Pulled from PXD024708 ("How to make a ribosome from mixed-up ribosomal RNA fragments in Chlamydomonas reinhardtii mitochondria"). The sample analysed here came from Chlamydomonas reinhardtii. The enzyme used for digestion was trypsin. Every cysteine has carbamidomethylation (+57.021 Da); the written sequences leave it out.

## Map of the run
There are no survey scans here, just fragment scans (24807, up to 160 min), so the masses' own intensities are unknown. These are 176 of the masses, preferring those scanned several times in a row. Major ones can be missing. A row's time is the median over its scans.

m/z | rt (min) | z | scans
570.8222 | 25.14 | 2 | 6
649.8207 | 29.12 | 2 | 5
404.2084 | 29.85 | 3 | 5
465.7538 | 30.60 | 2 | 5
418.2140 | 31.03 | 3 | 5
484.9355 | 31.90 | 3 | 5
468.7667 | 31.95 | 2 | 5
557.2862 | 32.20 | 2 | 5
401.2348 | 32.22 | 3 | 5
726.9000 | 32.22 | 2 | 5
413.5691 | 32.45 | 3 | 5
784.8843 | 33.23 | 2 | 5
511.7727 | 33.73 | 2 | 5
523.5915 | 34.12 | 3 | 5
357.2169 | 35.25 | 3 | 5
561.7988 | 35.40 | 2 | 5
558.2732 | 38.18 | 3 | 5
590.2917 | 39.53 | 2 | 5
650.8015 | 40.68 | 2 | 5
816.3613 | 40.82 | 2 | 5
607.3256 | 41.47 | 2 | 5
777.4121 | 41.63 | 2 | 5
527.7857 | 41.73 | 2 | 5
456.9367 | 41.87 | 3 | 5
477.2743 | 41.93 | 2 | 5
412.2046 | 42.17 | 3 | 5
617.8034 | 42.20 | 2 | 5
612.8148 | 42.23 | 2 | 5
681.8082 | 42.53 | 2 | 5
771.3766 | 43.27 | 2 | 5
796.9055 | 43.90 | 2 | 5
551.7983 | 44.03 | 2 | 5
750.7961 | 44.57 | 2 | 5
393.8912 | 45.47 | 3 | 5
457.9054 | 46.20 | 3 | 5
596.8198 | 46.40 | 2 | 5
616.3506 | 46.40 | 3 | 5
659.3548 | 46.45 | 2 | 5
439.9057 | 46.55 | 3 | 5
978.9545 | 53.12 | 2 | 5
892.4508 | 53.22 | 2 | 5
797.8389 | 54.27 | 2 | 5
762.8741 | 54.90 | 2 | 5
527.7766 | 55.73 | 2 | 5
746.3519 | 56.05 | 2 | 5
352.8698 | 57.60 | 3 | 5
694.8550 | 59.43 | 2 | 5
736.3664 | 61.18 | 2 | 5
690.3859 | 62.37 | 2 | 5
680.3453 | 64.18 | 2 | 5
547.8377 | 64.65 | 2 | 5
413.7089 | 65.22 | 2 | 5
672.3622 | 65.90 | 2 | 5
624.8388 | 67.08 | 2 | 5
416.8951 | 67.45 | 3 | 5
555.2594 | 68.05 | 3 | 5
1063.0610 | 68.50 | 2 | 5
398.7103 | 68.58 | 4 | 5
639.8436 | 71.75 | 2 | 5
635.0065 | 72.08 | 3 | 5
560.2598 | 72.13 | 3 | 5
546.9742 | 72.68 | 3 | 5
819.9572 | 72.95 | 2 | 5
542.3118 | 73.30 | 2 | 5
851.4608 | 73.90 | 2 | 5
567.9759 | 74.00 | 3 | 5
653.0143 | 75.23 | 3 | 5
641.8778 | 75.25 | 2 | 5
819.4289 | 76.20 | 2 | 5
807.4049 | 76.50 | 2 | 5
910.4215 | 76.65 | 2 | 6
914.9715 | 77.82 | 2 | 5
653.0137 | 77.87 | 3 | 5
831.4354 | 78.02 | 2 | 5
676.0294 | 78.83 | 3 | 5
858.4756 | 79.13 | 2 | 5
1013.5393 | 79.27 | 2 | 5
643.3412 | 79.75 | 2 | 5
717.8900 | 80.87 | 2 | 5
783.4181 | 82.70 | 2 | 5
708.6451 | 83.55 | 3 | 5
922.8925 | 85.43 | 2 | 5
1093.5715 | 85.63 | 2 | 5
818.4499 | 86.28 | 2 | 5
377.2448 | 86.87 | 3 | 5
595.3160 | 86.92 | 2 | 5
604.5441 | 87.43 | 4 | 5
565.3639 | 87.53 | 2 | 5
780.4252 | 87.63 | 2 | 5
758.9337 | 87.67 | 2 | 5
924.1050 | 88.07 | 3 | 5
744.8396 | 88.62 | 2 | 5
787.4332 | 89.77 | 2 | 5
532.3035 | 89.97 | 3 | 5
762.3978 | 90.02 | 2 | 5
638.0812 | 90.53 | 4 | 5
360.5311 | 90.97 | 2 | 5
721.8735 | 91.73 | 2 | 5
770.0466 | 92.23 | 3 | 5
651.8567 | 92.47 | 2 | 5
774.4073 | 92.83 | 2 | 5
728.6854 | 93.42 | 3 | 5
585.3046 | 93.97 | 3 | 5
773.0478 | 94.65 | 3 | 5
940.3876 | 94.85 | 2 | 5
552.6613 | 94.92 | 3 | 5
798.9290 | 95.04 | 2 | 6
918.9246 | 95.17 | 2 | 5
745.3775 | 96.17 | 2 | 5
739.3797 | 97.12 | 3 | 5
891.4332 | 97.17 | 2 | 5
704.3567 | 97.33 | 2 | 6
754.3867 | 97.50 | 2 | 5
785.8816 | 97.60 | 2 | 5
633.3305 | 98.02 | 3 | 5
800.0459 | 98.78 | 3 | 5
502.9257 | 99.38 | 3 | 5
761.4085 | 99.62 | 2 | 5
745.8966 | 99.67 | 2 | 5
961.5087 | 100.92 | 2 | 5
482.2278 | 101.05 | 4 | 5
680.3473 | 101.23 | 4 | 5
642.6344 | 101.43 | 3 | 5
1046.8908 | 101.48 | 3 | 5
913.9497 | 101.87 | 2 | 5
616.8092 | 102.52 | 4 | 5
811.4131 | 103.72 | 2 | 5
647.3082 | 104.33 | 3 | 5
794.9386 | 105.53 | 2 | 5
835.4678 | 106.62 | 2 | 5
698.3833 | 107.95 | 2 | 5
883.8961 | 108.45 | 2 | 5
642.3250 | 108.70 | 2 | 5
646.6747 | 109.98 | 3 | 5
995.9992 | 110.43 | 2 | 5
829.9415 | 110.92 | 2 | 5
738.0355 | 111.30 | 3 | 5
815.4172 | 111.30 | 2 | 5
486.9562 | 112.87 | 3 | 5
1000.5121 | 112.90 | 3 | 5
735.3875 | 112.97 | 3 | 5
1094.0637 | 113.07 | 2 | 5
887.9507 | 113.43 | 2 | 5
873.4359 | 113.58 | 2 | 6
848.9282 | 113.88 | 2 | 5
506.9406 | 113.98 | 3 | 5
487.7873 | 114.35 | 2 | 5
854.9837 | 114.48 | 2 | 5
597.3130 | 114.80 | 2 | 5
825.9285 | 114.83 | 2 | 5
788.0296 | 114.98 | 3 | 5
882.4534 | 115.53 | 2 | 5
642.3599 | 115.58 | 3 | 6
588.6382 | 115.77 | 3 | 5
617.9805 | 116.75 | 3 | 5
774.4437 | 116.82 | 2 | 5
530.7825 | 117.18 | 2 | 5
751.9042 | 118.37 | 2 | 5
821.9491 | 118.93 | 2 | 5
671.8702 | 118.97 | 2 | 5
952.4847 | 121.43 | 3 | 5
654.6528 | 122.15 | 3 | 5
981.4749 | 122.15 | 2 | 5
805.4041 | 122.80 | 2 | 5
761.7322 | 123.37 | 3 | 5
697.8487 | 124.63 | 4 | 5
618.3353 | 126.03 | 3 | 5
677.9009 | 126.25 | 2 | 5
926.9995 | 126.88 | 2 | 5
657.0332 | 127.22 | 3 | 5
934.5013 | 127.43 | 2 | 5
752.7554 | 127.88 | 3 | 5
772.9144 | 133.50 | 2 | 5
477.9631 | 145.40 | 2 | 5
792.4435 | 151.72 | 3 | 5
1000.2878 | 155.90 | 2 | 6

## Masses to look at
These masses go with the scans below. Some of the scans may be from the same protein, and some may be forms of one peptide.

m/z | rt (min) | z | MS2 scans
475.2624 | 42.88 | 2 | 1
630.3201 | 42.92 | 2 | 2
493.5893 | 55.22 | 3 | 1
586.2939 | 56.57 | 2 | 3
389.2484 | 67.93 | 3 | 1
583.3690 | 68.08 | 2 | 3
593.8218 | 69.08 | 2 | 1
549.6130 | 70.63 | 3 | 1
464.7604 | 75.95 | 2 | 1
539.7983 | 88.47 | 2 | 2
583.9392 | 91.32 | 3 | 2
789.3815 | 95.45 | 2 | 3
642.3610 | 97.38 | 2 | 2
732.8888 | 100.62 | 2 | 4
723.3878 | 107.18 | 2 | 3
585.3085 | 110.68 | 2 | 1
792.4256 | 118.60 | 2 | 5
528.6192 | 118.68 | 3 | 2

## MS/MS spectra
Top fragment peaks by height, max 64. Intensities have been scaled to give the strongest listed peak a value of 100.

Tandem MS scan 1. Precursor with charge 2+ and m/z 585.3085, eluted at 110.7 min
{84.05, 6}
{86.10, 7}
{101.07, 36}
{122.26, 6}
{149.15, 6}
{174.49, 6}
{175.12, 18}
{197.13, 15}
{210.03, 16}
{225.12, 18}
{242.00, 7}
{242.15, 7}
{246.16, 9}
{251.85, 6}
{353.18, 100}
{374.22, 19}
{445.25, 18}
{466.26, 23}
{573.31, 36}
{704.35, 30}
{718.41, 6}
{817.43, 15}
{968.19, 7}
Fragment ions: y_1 +R = 175.12; y_2 +A = 246.16; y_4 +GA = 374.22; y_5 +A = 445.25; y_6 +Q = 573.31; y_7 +M = 704.35; y_8 +L = 817.43; b_2 +[Gln->pyro-Glu]-QL = 225.12; b_3 +Q = 353.18; b_4 +L = 466.26; a_1 = 84.05; a_2 = 197.13; internal LQ = 242.15; immonium L/I = 86.10; immonium Q = 101.07
Call: [Gln->pyro-Glu]-QLQLMQAGAAR
Assignment confidence: 0.99
Protein: Small ribosomal subunit protein mS23 (CHLRE_12g530500v5, A8IW03)

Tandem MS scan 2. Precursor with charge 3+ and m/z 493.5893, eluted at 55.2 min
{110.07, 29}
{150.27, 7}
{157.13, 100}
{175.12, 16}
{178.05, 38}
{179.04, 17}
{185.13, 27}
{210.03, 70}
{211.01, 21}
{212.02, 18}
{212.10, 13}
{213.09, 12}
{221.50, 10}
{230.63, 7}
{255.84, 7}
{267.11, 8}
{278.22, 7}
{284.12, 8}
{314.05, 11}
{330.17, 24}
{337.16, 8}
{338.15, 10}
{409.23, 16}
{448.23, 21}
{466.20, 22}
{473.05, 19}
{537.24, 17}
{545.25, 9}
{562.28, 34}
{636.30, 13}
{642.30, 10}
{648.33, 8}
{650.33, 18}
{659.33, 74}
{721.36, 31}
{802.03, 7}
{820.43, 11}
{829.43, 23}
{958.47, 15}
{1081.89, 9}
Fragment ions: y_1 +R = 175.12; y_4 +AAM = 448.23; y_5 +N = 562.28; y_6 +P = 659.33; y_6++ = 330.17; y_8 +AV = 829.43; y_9 +E = 958.47; b_2 +AL = 185.13; b_7 = 650.33; b_8 +A = 721.36; b_9 +V = 820.43; y_5-NH3 = 545.25; y_6-NH3 = 642.30; a_2 = 157.13; internal PN = 212.10; internal HE = 267.11; internal AGAH = 337.16; internal AHE = 338.15; immonium H = 110.07
Call: ALAGAHEAVPNAAMR
Assignment confidence: 0.99
Protein: Dynamin-type G domain-containing protein (CHLRE_10g433050v5, A0A2K3DA00)

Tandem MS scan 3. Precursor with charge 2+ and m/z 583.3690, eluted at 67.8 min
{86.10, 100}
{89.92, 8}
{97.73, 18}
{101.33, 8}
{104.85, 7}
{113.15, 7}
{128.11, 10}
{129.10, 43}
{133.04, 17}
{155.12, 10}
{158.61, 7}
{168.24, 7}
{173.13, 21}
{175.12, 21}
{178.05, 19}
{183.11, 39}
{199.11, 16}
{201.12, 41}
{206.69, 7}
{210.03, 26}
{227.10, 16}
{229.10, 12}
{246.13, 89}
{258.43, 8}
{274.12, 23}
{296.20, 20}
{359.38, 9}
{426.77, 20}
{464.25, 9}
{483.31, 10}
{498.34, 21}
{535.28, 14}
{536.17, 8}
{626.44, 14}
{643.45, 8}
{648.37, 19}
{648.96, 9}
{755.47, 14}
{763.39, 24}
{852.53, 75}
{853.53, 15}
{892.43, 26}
Fragment ions: y_1 +R = 175.12; y_4 +PLI = 498.34; y_5 +K = 626.44; y_6 +E = 755.47; y_7 +P = 852.53; y_7++ = 426.77; y_8++ +L = 483.31; b_2 +VT = 201.12; b_2-H2O = 183.11; b_3-H2O = 296.20; a_2 = 173.13; internal PE-CO = 199.11; internal PE = 227.10; immonium L/I = 86.10
Call: VTLPEKPLIR
Assignment confidence: 0.99
Protein: Small ribosomal subunit protein mS23 (CHLRE_12g530500v5, A8IW03)

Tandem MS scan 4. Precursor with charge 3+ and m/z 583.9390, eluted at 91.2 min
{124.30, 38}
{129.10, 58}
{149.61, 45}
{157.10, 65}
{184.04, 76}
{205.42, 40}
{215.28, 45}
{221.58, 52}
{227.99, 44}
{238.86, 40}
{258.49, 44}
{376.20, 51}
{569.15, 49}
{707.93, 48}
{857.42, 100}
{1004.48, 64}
Fragment ions: y_7 = 857.42; y_8 +F = 1004.48; b_2 +VG = 157.10; a_2 = 129.10
Call: VGSGADCVFPSHDVFR
Assignment confidence: 0.60
Protein: Dynamin-type G domain-containing protein (CHLRE_10g433050v5, A0A2K3DA00), if the peptide is right

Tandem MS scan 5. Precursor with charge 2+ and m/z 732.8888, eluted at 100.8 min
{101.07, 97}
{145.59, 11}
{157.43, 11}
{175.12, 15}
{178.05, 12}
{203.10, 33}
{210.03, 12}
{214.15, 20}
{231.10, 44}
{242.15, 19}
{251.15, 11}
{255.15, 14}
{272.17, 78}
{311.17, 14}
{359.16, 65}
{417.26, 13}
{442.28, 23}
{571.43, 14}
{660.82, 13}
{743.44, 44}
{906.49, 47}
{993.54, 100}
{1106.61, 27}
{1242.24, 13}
Fragment ions: y_1 +R = 175.12; y_2 +P = 272.17; y_4 +GI = 442.28; y_7 +SLT = 743.44; y_9 +SY = 993.54; y_10 +L = 1106.61; b_2 +TE = 231.10; b_3 +Q = 359.16; y_2-NH3 = 255.15; a_2 = 203.10; internal QL-CO = 214.15; internal QL = 242.15; immonium Q = 101.07
Call: TEQLSYSLTGIPR
Assignment confidence: 0.99
Protein: Small ribosomal subunit protein mS23 (CHLRE_12g530500v5, A8IW03)

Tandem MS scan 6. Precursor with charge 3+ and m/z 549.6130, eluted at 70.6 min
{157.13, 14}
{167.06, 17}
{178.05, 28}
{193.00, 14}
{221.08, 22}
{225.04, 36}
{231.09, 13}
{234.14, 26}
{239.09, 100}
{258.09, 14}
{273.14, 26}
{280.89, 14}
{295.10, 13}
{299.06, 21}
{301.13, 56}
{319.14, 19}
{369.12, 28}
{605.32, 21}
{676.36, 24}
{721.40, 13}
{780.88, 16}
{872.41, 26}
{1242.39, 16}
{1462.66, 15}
Fragment ions: y_2 +SK = 234.14; y_5 +ELE = 605.32; y_6 +A = 676.36; b_8 = 872.41; a_2 = 157.13
Call: LADREATDVAELESK
Assignment confidence: 0.90
Protein: Dynamin-type G domain-containing protein (CHLRE_10g433050v5, A0A2K3DA00)

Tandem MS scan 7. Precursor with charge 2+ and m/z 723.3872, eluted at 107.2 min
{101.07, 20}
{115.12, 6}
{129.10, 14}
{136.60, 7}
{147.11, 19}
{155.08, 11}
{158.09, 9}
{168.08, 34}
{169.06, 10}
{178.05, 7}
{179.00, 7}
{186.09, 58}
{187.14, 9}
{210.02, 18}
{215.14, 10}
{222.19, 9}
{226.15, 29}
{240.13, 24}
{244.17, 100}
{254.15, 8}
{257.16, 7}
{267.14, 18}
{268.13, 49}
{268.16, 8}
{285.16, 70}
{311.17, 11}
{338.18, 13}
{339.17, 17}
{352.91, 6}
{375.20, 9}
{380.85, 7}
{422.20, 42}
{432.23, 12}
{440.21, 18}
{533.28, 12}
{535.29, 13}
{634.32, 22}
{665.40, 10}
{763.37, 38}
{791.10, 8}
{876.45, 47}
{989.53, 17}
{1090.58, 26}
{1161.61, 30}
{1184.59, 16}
Fragment ions: y_1 +K = 147.11; y_2 +P = 244.17; y_3 +M = 375.20; y_4 +G = 432.23; y_5 +T = 533.28; y_6 +T = 634.32; y_7 +E = 763.37; y_8 +L = 876.45; y_9 +L = 989.53; y_10 +T = 1090.58; y_11 +A = 1161.61; b_2 +QG = 186.09; b_3 +V = 285.16; y_1-H2O = 129.10; y_2-H2O = 226.15; b_2-H2O = 168.08; b_2-NH3 = 169.06; b_3-H2O = 267.14; b_3-NH3 = 268.13; b_4-H2O = 338.18; b_4-NH3 = 339.17; b_5-NH3 = 440.21; b_7-H2O = 665.40; b_12-H2O = 1184.59; a_1 = 101.07; a_2 = 158.09; a_3 = 257.16; internal TL-CO = 187.14; internal TL = 215.14
Call: QGVATLLETTGMPK
Assignment confidence: 0.99
Protein: Uncharacterized protein (CHLRE_10g420700v5, A8ICT4)

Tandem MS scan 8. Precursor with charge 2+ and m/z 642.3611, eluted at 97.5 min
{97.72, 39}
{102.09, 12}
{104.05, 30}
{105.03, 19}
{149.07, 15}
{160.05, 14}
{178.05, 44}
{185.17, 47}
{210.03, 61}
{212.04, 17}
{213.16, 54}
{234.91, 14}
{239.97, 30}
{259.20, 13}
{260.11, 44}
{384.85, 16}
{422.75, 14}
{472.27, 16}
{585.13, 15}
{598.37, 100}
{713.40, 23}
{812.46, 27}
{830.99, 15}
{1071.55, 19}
Fragment ions: y_5 = 598.37; y_7 +VD = 812.46; y_9 +MQ = 1071.55; b_2 +LV = 213.16; a_2 = 185.17; internal MQ = 260.11; immonium M = 104.05
Call: LVMQVDPNLVR
Assignment confidence: 0.90
Protein: Dynamin-type G domain-containing protein (CHLRE_10g433050v5, A0A2K3DA00)

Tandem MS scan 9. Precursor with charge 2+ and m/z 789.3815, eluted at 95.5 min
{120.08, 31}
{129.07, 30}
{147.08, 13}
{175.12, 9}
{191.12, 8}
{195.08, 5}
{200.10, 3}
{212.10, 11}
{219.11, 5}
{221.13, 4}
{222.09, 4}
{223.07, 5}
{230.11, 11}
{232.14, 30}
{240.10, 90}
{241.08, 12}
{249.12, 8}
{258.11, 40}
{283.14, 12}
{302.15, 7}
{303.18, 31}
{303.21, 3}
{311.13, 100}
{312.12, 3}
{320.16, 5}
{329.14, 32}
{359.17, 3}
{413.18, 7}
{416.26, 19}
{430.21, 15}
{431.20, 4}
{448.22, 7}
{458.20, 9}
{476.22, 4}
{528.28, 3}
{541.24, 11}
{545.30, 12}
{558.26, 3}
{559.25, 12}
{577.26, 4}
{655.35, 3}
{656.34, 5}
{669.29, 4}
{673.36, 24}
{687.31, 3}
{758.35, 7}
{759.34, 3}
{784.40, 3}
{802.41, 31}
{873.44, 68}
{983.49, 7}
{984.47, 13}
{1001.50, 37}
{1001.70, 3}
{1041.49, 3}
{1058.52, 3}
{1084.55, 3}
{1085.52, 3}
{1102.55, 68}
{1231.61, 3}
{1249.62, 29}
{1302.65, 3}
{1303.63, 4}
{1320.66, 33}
Fragment ions: y_1 +R = 175.12; y_2 +G = 232.14; y_3 +A = 303.18; y_4 +L = 416.26; y_5 +E = 545.30; y_6 +Q = 673.36; y_7 +E = 802.41; y_8 +A = 873.44; y_9 +Q = 1001.50; y_10 +T = 1102.55; y_11 +F = 1249.62; y_12 +A = 1320.66; b_2 +EQ = 258.11; b_3 +A = 329.14; b_4 +F = 476.22; b_5 +T = 577.26; y_5-NH3 = 528.28; y_6-H2O = 655.35; y_6-NH3 = 656.34; y_7-H2O = 784.40; y_9-H2O = 983.49; y_9-NH3 = 984.47; y_10-NH3 = 1085.52; y_11-H2O = 1231.61; y_12-H2O = 1302.65; y_12-NH3 = 1303.63; b_2-H2O = 240.10; b_2-NH3 = 241.08; b_3-H2O = 311.13; b_3-NH3 = 312.12; b_4-H2O = 458.20; b_5-H2O = 559.25; b_6-H2O = 687.31; b_7-H2O = 758.35; a_2 = 230.11; a_4 = 448.22; internal AG = 129.07; internal AF-CO = 191.12; internal QA = 200.10; internal AF = 219.11; internal FT-CO = 221.13; internal FT = 249.12; internal AFT-H2O = 302.15; internal AFT = 320.16; immonium F = 120.08
Call: EQAFTQAEQELAGR
Assignment confidence: 0.99
Protein: Small ribosomal subunit protein mS23 (CHLRE_12g530500v5, A8IW03)

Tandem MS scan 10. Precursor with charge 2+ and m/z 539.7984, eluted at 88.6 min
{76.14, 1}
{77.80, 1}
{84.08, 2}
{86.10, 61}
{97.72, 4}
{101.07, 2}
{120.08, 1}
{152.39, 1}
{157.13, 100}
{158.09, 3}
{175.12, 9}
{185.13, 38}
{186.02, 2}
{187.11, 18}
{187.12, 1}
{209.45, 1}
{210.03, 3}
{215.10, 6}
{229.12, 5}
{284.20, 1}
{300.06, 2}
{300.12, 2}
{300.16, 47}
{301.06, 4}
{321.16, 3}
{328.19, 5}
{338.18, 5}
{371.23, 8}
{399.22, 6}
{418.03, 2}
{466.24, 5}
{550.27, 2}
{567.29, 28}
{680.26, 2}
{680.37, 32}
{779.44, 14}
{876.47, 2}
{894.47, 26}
Fragment ions: y_1 +R = 175.12; y_2 +Y = 338.18; y_3 +Q = 466.24; y_4 +T = 567.29; y_5 +L = 680.37; y_6 +V = 779.44; y_7 +D = 894.47; b_2 +AL = 185.13; b_3 +D = 300.16; b_4 +V = 399.22; y_1-NH3 = 158.09; y_2-NH3 = 321.16; y_4-NH3 = 550.27; a_2 = 157.13; a_4 = 371.23; internal DV-CO = 187.11; internal DV = 215.10; internal LD = 229.12; internal LDV = 328.19; immonium L/I = 86.10; immonium Q = 101.07
Call: ALDVLTQYR
Assignment confidence: 0.99
Protein: Small ribosomal subunit protein mS23 (CHLRE_12g530500v5, A8IW03)

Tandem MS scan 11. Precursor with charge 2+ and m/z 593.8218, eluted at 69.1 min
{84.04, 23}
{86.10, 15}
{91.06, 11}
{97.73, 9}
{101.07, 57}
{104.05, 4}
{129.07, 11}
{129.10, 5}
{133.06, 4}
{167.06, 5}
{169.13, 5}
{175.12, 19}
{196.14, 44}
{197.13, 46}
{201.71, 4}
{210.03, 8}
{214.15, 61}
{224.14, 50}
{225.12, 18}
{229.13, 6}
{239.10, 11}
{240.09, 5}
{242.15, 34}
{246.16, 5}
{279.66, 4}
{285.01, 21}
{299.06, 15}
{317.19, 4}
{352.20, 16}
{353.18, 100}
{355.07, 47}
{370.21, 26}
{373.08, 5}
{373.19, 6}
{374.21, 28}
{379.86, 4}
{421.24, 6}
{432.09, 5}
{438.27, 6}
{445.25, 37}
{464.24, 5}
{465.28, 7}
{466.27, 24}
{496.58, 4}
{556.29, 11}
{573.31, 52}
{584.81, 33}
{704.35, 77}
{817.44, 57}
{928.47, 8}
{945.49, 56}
Against scan 1, the neutral mass is about 17.03 Da heavier. Shared peaks include that scan's y_1, y_2, y_4, y_5, y_6, y_7 and y_8. Shifted by that mass: scan 1's b_2 to 242.15, b_3 to 370.21.
Fragment ions: y_1 +R = 175.12; y_2 +A = 246.16; y_3 +A = 317.19; y_4 +G = 374.21; y_5 +A = 445.25; y_6 +Q = 573.31; y_7 +M = 704.35; y_8 +L = 817.44; y_9 +Q = 945.49; b_2 +QL = 242.15; b_3 +Q = 370.21; y_2-NH3 = 229.13; y_6-NH3 = 556.29; y_9-NH3 = 928.47; b_2-H2O = 224.14; b_2-NH3 = 225.12; b_3-H2O = 352.20; b_3-NH3 = 353.18; b_4-H2O = 465.28; b_4-NH3 = 466.27; a_1 = 101.07; a_2 = 214.15; p-H2O++ = 584.81; internal AG = 129.07; internal QLM = 373.19; immonium Q-NH3 = 84.04; immonium L/I = 86.10; immonium M = 104.05
Call: QLQLMQAGAAR
Assignment confidence: 0.99
Protein: Small ribosomal subunit protein mS23 (CHLRE_12g530500v5, A8IW03)

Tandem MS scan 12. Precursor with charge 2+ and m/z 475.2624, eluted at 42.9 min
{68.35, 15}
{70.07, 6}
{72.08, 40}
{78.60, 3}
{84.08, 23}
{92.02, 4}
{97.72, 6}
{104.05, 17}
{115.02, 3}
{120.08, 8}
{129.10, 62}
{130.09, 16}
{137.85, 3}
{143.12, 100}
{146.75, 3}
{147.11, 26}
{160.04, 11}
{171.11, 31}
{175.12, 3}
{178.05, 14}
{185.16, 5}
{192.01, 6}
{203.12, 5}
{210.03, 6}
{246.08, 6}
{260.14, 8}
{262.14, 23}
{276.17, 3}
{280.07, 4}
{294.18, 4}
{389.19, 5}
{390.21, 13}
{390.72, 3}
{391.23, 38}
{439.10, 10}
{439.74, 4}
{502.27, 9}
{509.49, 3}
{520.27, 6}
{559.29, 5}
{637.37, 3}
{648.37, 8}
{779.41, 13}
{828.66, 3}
Fragment ions: y_1 +K = 147.11; y_2 +F = 294.18; y_3 +P = 391.23; y_4 +E = 520.27; y_5 +K = 648.37; y_6 +M = 779.41; y_6++ = 390.21; y_7++ +V = 439.74; b_2 +AV = 171.11; b_5 +MKE = 559.29; y_1-H2O = 129.10; y_1-NH3 = 130.09; y_2-H2O = 276.17; y_4-H2O = 502.27; a_2 = 143.12; internal MK = 260.14; internal MKE = 389.19; immonium P = 70.07; immonium V = 72.08; immonium K-NH3 = 84.08; immonium M = 104.05; immonium F = 120.08
Call: AVMKEPFK
Assignment confidence: 0.99
Protein: Uncharacterized protein (CHLRE_10g420700v5, A8ICT4)

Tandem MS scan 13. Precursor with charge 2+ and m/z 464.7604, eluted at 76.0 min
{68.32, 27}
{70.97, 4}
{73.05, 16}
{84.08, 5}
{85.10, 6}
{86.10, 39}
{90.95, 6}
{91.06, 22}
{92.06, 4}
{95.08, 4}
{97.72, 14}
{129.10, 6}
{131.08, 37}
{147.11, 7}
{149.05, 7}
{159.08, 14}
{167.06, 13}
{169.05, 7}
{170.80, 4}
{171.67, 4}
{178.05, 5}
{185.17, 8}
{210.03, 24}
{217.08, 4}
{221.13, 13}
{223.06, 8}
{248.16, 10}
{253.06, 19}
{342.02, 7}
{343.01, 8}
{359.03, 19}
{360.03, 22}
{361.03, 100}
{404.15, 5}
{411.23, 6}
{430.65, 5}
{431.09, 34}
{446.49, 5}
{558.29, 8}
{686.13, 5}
Fragment ions: y_1 +K = 147.11; y_2 +T = 248.16; y_3 +Y = 411.23; y_4 +F = 558.29; b_2 +SA = 159.08; y_1-H2O = 129.10; a_2 = 131.08; immonium K-NH3 = 84.08; immonium L/I = 86.10
Call: SALVFYTK
Assignment confidence: 0.99
Protein: NADH dehydrogenase [ubiquinone] iron-sulfur protein 4, mitochondrial (Q6UP29)

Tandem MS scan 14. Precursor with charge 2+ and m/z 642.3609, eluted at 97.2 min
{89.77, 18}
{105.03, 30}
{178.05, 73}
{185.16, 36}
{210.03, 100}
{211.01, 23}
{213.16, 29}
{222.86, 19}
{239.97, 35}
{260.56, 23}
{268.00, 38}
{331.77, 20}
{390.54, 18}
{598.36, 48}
Fragment ions: y_5 = 598.36; b_2 +LV = 213.16; a_2 = 185.16
Call: LVMQVDPNLVR
Assignment confidence: 0.60
Protein: Dynamin-type G domain-containing protein (CHLRE_10g433050v5, A0A2K3DA00), if the peptide is right

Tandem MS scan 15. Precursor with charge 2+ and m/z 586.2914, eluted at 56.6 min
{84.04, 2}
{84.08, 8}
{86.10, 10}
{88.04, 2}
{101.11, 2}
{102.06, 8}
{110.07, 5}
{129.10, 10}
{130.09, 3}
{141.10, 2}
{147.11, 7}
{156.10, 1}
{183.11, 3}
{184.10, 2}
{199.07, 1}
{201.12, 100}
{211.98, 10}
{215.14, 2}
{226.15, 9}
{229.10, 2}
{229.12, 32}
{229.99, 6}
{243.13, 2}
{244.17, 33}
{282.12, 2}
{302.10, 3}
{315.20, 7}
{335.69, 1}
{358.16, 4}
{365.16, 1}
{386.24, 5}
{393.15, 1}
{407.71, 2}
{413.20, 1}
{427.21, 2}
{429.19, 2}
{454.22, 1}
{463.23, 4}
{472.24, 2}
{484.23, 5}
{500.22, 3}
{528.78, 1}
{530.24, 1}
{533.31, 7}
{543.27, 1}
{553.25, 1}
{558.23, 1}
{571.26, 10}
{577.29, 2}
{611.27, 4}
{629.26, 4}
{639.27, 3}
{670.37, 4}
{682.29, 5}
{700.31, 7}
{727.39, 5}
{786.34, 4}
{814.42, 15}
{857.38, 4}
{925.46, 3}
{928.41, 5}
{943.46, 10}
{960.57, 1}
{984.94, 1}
Fragment ions: y_1 +K = 147.11; y_2 +P = 244.17; y_3 +A = 315.20; y_4 +A = 386.24; y_5 +F = 533.31; y_6 +H = 670.37; y_6++ = 335.69; y_7 +G = 727.39; y_8 +S = 814.42; y_8++ = 407.71; y_9 +E = 943.46; y_9++ = 472.24; y_10++ +L = 528.78; b_2 +DL = 229.12; b_3 +E = 358.16; b_6 +SGH = 639.27; b_7 +F = 786.34; b_8 +A = 857.38; b_8++ = 429.19; b_9 +A = 928.41; y_1-H2O = 129.10; y_1-NH3 = 130.09; y_2-H2O = 226.15; y_9-H2O = 925.46; y_9-H2O++ = 463.23; a_1 = 88.04; a_2 = 201.12; p-H2O++ = 577.29; internal LE-CO = 215.14; internal LE = 243.13; internal SGH = 282.12; internal GHFA = 413.20; internal HFAA = 427.21; immonium E-H2O = 84.04; immonium K-NH3 = 84.08; immonium L/I = 86.10; immonium K = 101.11; immonium E = 102.06; immonium H = 110.07
Call: DLESGHFAAPK
Assignment confidence: 0.99
Protein: Small ribosomal subunit protein mS23 (CHLRE_12g530500v5, A8IW03)

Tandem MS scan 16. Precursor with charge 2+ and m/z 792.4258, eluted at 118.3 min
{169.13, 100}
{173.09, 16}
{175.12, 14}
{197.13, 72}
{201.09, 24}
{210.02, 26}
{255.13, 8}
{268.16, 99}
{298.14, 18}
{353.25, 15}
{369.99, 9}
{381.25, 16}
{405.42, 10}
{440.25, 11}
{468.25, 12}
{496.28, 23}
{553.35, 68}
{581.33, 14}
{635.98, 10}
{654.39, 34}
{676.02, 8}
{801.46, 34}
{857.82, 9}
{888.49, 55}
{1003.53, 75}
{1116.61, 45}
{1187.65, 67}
Fragment ions: y_1 +R = 175.12; y_5 = 553.35; y_6 +T = 654.39; y_7 +F = 801.46; y_8 +S = 888.49; y_9 +D = 1003.53; y_10 +L = 1116.61; y_11 +A = 1187.65; b_2 +AE = 201.09; b_3 +P = 298.14; b_5 +VA = 468.25; b_6 +L = 581.33; a_2 = 173.09; internal PV-CO = 169.13; internal PV = 197.13; internal PVA = 268.16; internal PVAL = 381.25; internal PVALD = 496.28
Call: AEPVALDSFTPPLAR
Assignment confidence: 0.99
Protein: Small ribosomal subunit protein mS23 (CHLRE_12g530500v5, A8IW03)

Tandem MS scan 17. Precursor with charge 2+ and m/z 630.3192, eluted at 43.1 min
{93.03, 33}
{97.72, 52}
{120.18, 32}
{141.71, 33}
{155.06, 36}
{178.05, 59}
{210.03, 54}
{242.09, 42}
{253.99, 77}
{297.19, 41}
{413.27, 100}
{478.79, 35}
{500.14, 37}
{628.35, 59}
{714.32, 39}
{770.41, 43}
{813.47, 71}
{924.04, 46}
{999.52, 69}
Fragment ions: y_6 = 628.35; y_8 +AA = 770.41; y_10 +TQ = 999.52; b_2-H2O = 242.09
Call: QMTQAAPAGVER picked at isotope +1
Assignment confidence: 0.70
Protein: Dynamin-type G domain-containing protein (CHLRE_10g433050v5, A0A2K3DA00), if the peptide is right

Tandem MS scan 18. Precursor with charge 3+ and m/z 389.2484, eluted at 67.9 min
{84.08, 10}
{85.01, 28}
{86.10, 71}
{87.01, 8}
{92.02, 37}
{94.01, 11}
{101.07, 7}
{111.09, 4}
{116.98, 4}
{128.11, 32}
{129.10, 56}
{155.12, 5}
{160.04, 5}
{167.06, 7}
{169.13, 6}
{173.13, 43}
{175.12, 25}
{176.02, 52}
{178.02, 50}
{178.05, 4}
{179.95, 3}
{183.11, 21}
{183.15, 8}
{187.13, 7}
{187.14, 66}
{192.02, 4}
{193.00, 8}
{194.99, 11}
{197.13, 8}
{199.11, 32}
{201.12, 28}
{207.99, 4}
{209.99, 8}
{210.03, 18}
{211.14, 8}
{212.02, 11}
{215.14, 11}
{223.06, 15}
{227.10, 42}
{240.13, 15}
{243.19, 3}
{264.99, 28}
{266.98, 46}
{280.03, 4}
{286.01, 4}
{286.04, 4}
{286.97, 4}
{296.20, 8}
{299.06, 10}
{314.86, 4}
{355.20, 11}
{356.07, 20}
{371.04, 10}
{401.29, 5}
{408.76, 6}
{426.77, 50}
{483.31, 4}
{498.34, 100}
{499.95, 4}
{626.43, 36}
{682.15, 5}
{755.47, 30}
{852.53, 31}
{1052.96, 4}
The same neutral mass as scan 3, at another charge and at about the same time. Recurring here: scan 3's b_2, y_1, y_4, y_5, y_6, y_7, y_7++ and y_8++.
Fragment ions: y_1 +R = 175.12; y_3 +LI = 401.29; y_4 +P = 498.34; y_5 +K = 626.43; y_6 +E = 755.47; y_7 +P = 852.53; y_7++ = 426.77; y_8++ +L = 483.31; b_2 +VT = 201.12; b_2-H2O = 183.11; b_3-H2O = 296.20; a_2 = 173.13; internal PEK = 355.20; immonium K-NH3 = 84.08; immonium L/I = 86.10
Call: VTLPEKPLIR
Assignment confidence: 0.99
Protein: Small ribosomal subunit protein mS23 (CHLRE_12g530500v5, A8IW03)

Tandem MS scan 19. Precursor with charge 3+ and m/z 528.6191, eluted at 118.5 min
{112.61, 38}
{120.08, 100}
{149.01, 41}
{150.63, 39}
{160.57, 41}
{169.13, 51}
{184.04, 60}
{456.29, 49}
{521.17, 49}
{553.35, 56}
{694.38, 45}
Fragment ions: y_4 = 456.29; y_5 +P = 553.35; immonium F = 120.08
Call: AEPVALDSFTPPLAR
Assignment confidence: 0.60
Protein: Small ribosomal subunit protein mS23 (CHLRE_12g530500v5, A8IW03), if the peptide is right

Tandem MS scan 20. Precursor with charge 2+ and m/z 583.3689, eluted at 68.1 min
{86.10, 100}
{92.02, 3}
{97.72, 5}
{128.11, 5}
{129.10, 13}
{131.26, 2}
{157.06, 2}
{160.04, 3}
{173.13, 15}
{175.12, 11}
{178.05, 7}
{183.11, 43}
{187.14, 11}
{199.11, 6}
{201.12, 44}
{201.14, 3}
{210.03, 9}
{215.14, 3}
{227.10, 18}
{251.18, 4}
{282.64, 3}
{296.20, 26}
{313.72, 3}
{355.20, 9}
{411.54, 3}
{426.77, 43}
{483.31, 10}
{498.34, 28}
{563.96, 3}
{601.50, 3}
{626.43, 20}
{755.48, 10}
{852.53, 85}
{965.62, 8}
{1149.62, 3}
Same neutral mass as scan 18, at another charge and at about the same time. Shared peaks include that scan's b_2, y_1, y_4, y_5, y_6, y_7, y_7++ and y_8++.
Fragment ions: y_1 +R = 175.12; y_4 +PLI = 498.34; y_5 +K = 626.43; y_5++ = 313.72; y_6 +E = 755.48; y_7 +P = 852.53; y_7++ = 426.77; y_8 +L = 965.62; y_8++ = 483.31; b_2 +VT = 201.12; b_2-H2O = 183.11; b_3-H2O = 296.20; a_2 = 173.13; internal TL-CO = 187.14; internal PE-CO = 199.11; internal TL = 215.14; internal PE = 227.10; internal PEK = 355.20; immonium L/I = 86.10
Call: VTLPEKPLIR
Assignment confidence: 0.99
Protein: Small ribosomal subunit protein mS23 (CHLRE_12g530500v5, A8IW03)

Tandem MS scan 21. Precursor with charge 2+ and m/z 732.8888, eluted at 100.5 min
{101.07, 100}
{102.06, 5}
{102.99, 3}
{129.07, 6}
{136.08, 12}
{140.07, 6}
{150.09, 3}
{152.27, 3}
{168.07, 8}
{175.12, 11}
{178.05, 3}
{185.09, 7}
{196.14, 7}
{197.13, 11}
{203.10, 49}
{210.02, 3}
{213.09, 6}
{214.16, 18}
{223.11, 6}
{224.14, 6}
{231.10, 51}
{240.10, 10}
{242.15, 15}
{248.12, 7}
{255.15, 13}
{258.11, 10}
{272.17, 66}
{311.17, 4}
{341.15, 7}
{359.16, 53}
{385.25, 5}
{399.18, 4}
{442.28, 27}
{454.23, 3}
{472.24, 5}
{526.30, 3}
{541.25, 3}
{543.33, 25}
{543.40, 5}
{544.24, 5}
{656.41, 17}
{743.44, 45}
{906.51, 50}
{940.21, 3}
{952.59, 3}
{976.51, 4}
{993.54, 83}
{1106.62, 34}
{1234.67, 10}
The same precursor as scan 5 and at about the same time. Recurring here: that scan's b_2, b_3, y_1, y_2, y_4, y_7, y_9 and y_10.
Fragment ions: y_1 +R = 175.12; y_2 +P = 272.17; y_3 +I = 385.25; y_4 +G = 442.28; y_5 +T = 543.33; y_6 +L = 656.41; y_7 +S = 743.44; y_8 +Y = 906.51; y_9 +S = 993.54; y_10 +L = 1106.62; y_11 +Q = 1234.67; b_2 +TE = 231.10; b_3 +Q = 359.16; b_4 +L = 472.24; y_2-NH3 = 255.15; y_5-NH3 = 526.30; y_9-NH3 = 976.51; b_2-H2O = 213.09; b_3-H2O = 341.15; b_4-H2O = 454.23; a_2 = 203.10; internal QL-CO = 214.16; internal EQ-H2O = 240.10; internal QL = 242.15; internal EQ = 258.11; immonium Q = 101.07; immonium E = 102.06; immonium Y = 136.08
Call: TEQLSYSLTGIPR
Assignment confidence: 0.99
Protein: Small ribosomal subunit protein mS23 (CHLRE_12g530500v5, A8IW03)

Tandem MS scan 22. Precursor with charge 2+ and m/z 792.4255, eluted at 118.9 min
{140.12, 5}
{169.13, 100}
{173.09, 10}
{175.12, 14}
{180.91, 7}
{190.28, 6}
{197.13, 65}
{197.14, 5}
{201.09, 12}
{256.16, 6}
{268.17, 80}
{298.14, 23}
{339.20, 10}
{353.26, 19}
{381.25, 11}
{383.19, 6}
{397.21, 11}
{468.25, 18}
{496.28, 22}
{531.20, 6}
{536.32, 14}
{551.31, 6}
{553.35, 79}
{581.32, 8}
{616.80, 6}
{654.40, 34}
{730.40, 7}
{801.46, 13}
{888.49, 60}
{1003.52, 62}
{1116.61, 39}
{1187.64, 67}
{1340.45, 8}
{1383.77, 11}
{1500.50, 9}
The same precursor as scan 16. The peaks in common include scan 16's y_1, y_5, y_6, y_7, y_8, y_9, y_10 and y_11.
Fragment ions: y_1 +R = 175.12; y_5 = 553.35; y_6 +T = 654.40; y_7 +F = 801.46; y_8 +S = 888.49; y_9 +D = 1003.52; y_10 +L = 1116.61; y_11 +A = 1187.64; y_13 +PV = 1383.77; b_2 +AE = 201.09; b_3 +P = 298.14; b_4 +V = 397.21; b_5 +A = 468.25; b_6 +L = 581.32; y_5-NH3 = 536.32; a_2 = 173.09; internal PV-CO = 169.13; internal PV = 197.13; internal PVA = 268.17; internal PVAL = 381.25; internal PVALD = 496.28
Call: AEPVALDSFTPPLAR
Assignment confidence: 0.99
Protein: Small ribosomal subunit protein mS23 (CHLRE_12g530500v5, A8IW03)

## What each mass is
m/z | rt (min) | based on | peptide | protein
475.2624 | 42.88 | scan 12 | AVMKEPFK | Uncharacterized protein (A8ICT4)
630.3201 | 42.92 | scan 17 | QMTQAAPAGVER picked at isotope +1 (uncertain) | Dynamin-type G domain-containing protein (A0A2K3DA00), if the peptide is right
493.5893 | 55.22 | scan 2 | ALAGAHEAVPNAAMR | Dynamin-type G domain-containing protein (A0A2K3DA00)
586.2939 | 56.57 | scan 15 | DLESGHFAAPK | Small ribosomal subunit protein mS23 (A8IW03)
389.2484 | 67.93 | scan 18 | VTLPEKPLIR | Small ribosomal subunit protein mS23 (A8IW03)
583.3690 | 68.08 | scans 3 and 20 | VTLPEKPLIR | Small ribosomal subunit protein mS23 (A8IW03)
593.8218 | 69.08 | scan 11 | QLQLMQAGAAR | Small ribosomal subunit protein mS23 (A8IW03)
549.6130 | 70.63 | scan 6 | LADREATDVAELESK | Dynamin-type G domain-containing protein (A0A2K3DA00)
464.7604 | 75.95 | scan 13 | SALVFYTK | NADH dehydrogenase [ubiquinone] iron-sulfur protein 4, mitochondrial (Q6UP29)
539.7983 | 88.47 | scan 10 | ALDVLTQYR | Small ribosomal subunit protein mS23 (A8IW03)
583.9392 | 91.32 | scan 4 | VGSGADCVFPSHDVFR (uncertain) | Dynamin-type G domain-containing protein (A0A2K3DA00), if the peptide is right
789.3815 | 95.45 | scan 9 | EQAFTQAEQELAGR | Small ribosomal subunit protein mS23 (A8IW03)
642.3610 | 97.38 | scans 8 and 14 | LVMQVDPNLVR | Dynamin-type G domain-containing protein (A0A2K3DA00)
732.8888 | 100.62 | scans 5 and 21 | TEQLSYSLTGIPR | Small ribosomal subunit protein mS23 (A8IW03)
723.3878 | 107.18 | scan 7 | QGVATLLETTGMPK | Uncharacterized protein (A8ICT4)
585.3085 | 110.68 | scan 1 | [Gln->pyro-Glu]-QLQLMQAGAAR | Small ribosomal subunit protein mS23 (A8IW03)
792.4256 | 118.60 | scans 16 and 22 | AEPVALDSFTPPLAR | Small ribosomal subunit protein mS23 (A8IW03)
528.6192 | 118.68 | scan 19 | AEPVALDSFTPPLAR (uncertain) | Small ribosomal subunit protein mS23 (A8IW03), if the peptide is right

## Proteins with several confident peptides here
- Scans 1, 3, 5, 9, 10, 11, 15, 16, 18, 20, 21 and 22: 7 peptides of Small ribosomal subunit protein mS23 (CHLRE_12g530500v5, A8IW03). These scans cover residues 23-65, 76-90 and 96-120 of its 190 residues. Scan 19 may belong here too.
- Scans 2, 6 and 8: 3 peptides of Dynamin-type G domain-containing protein (CHLRE_10g433050v5, A0A2K3DA00). These scans cover residues 234-244, 312-326 and 443-457 of its 955 residues. Scans 4, 14 and 17 may belong here too.
- Scans 7 and 12: 2 peptides of Uncharacterized protein (CHLRE_10g420700v5, A8ICT4). These scans cover residues 29-36 and 57-70 of its 75 residues.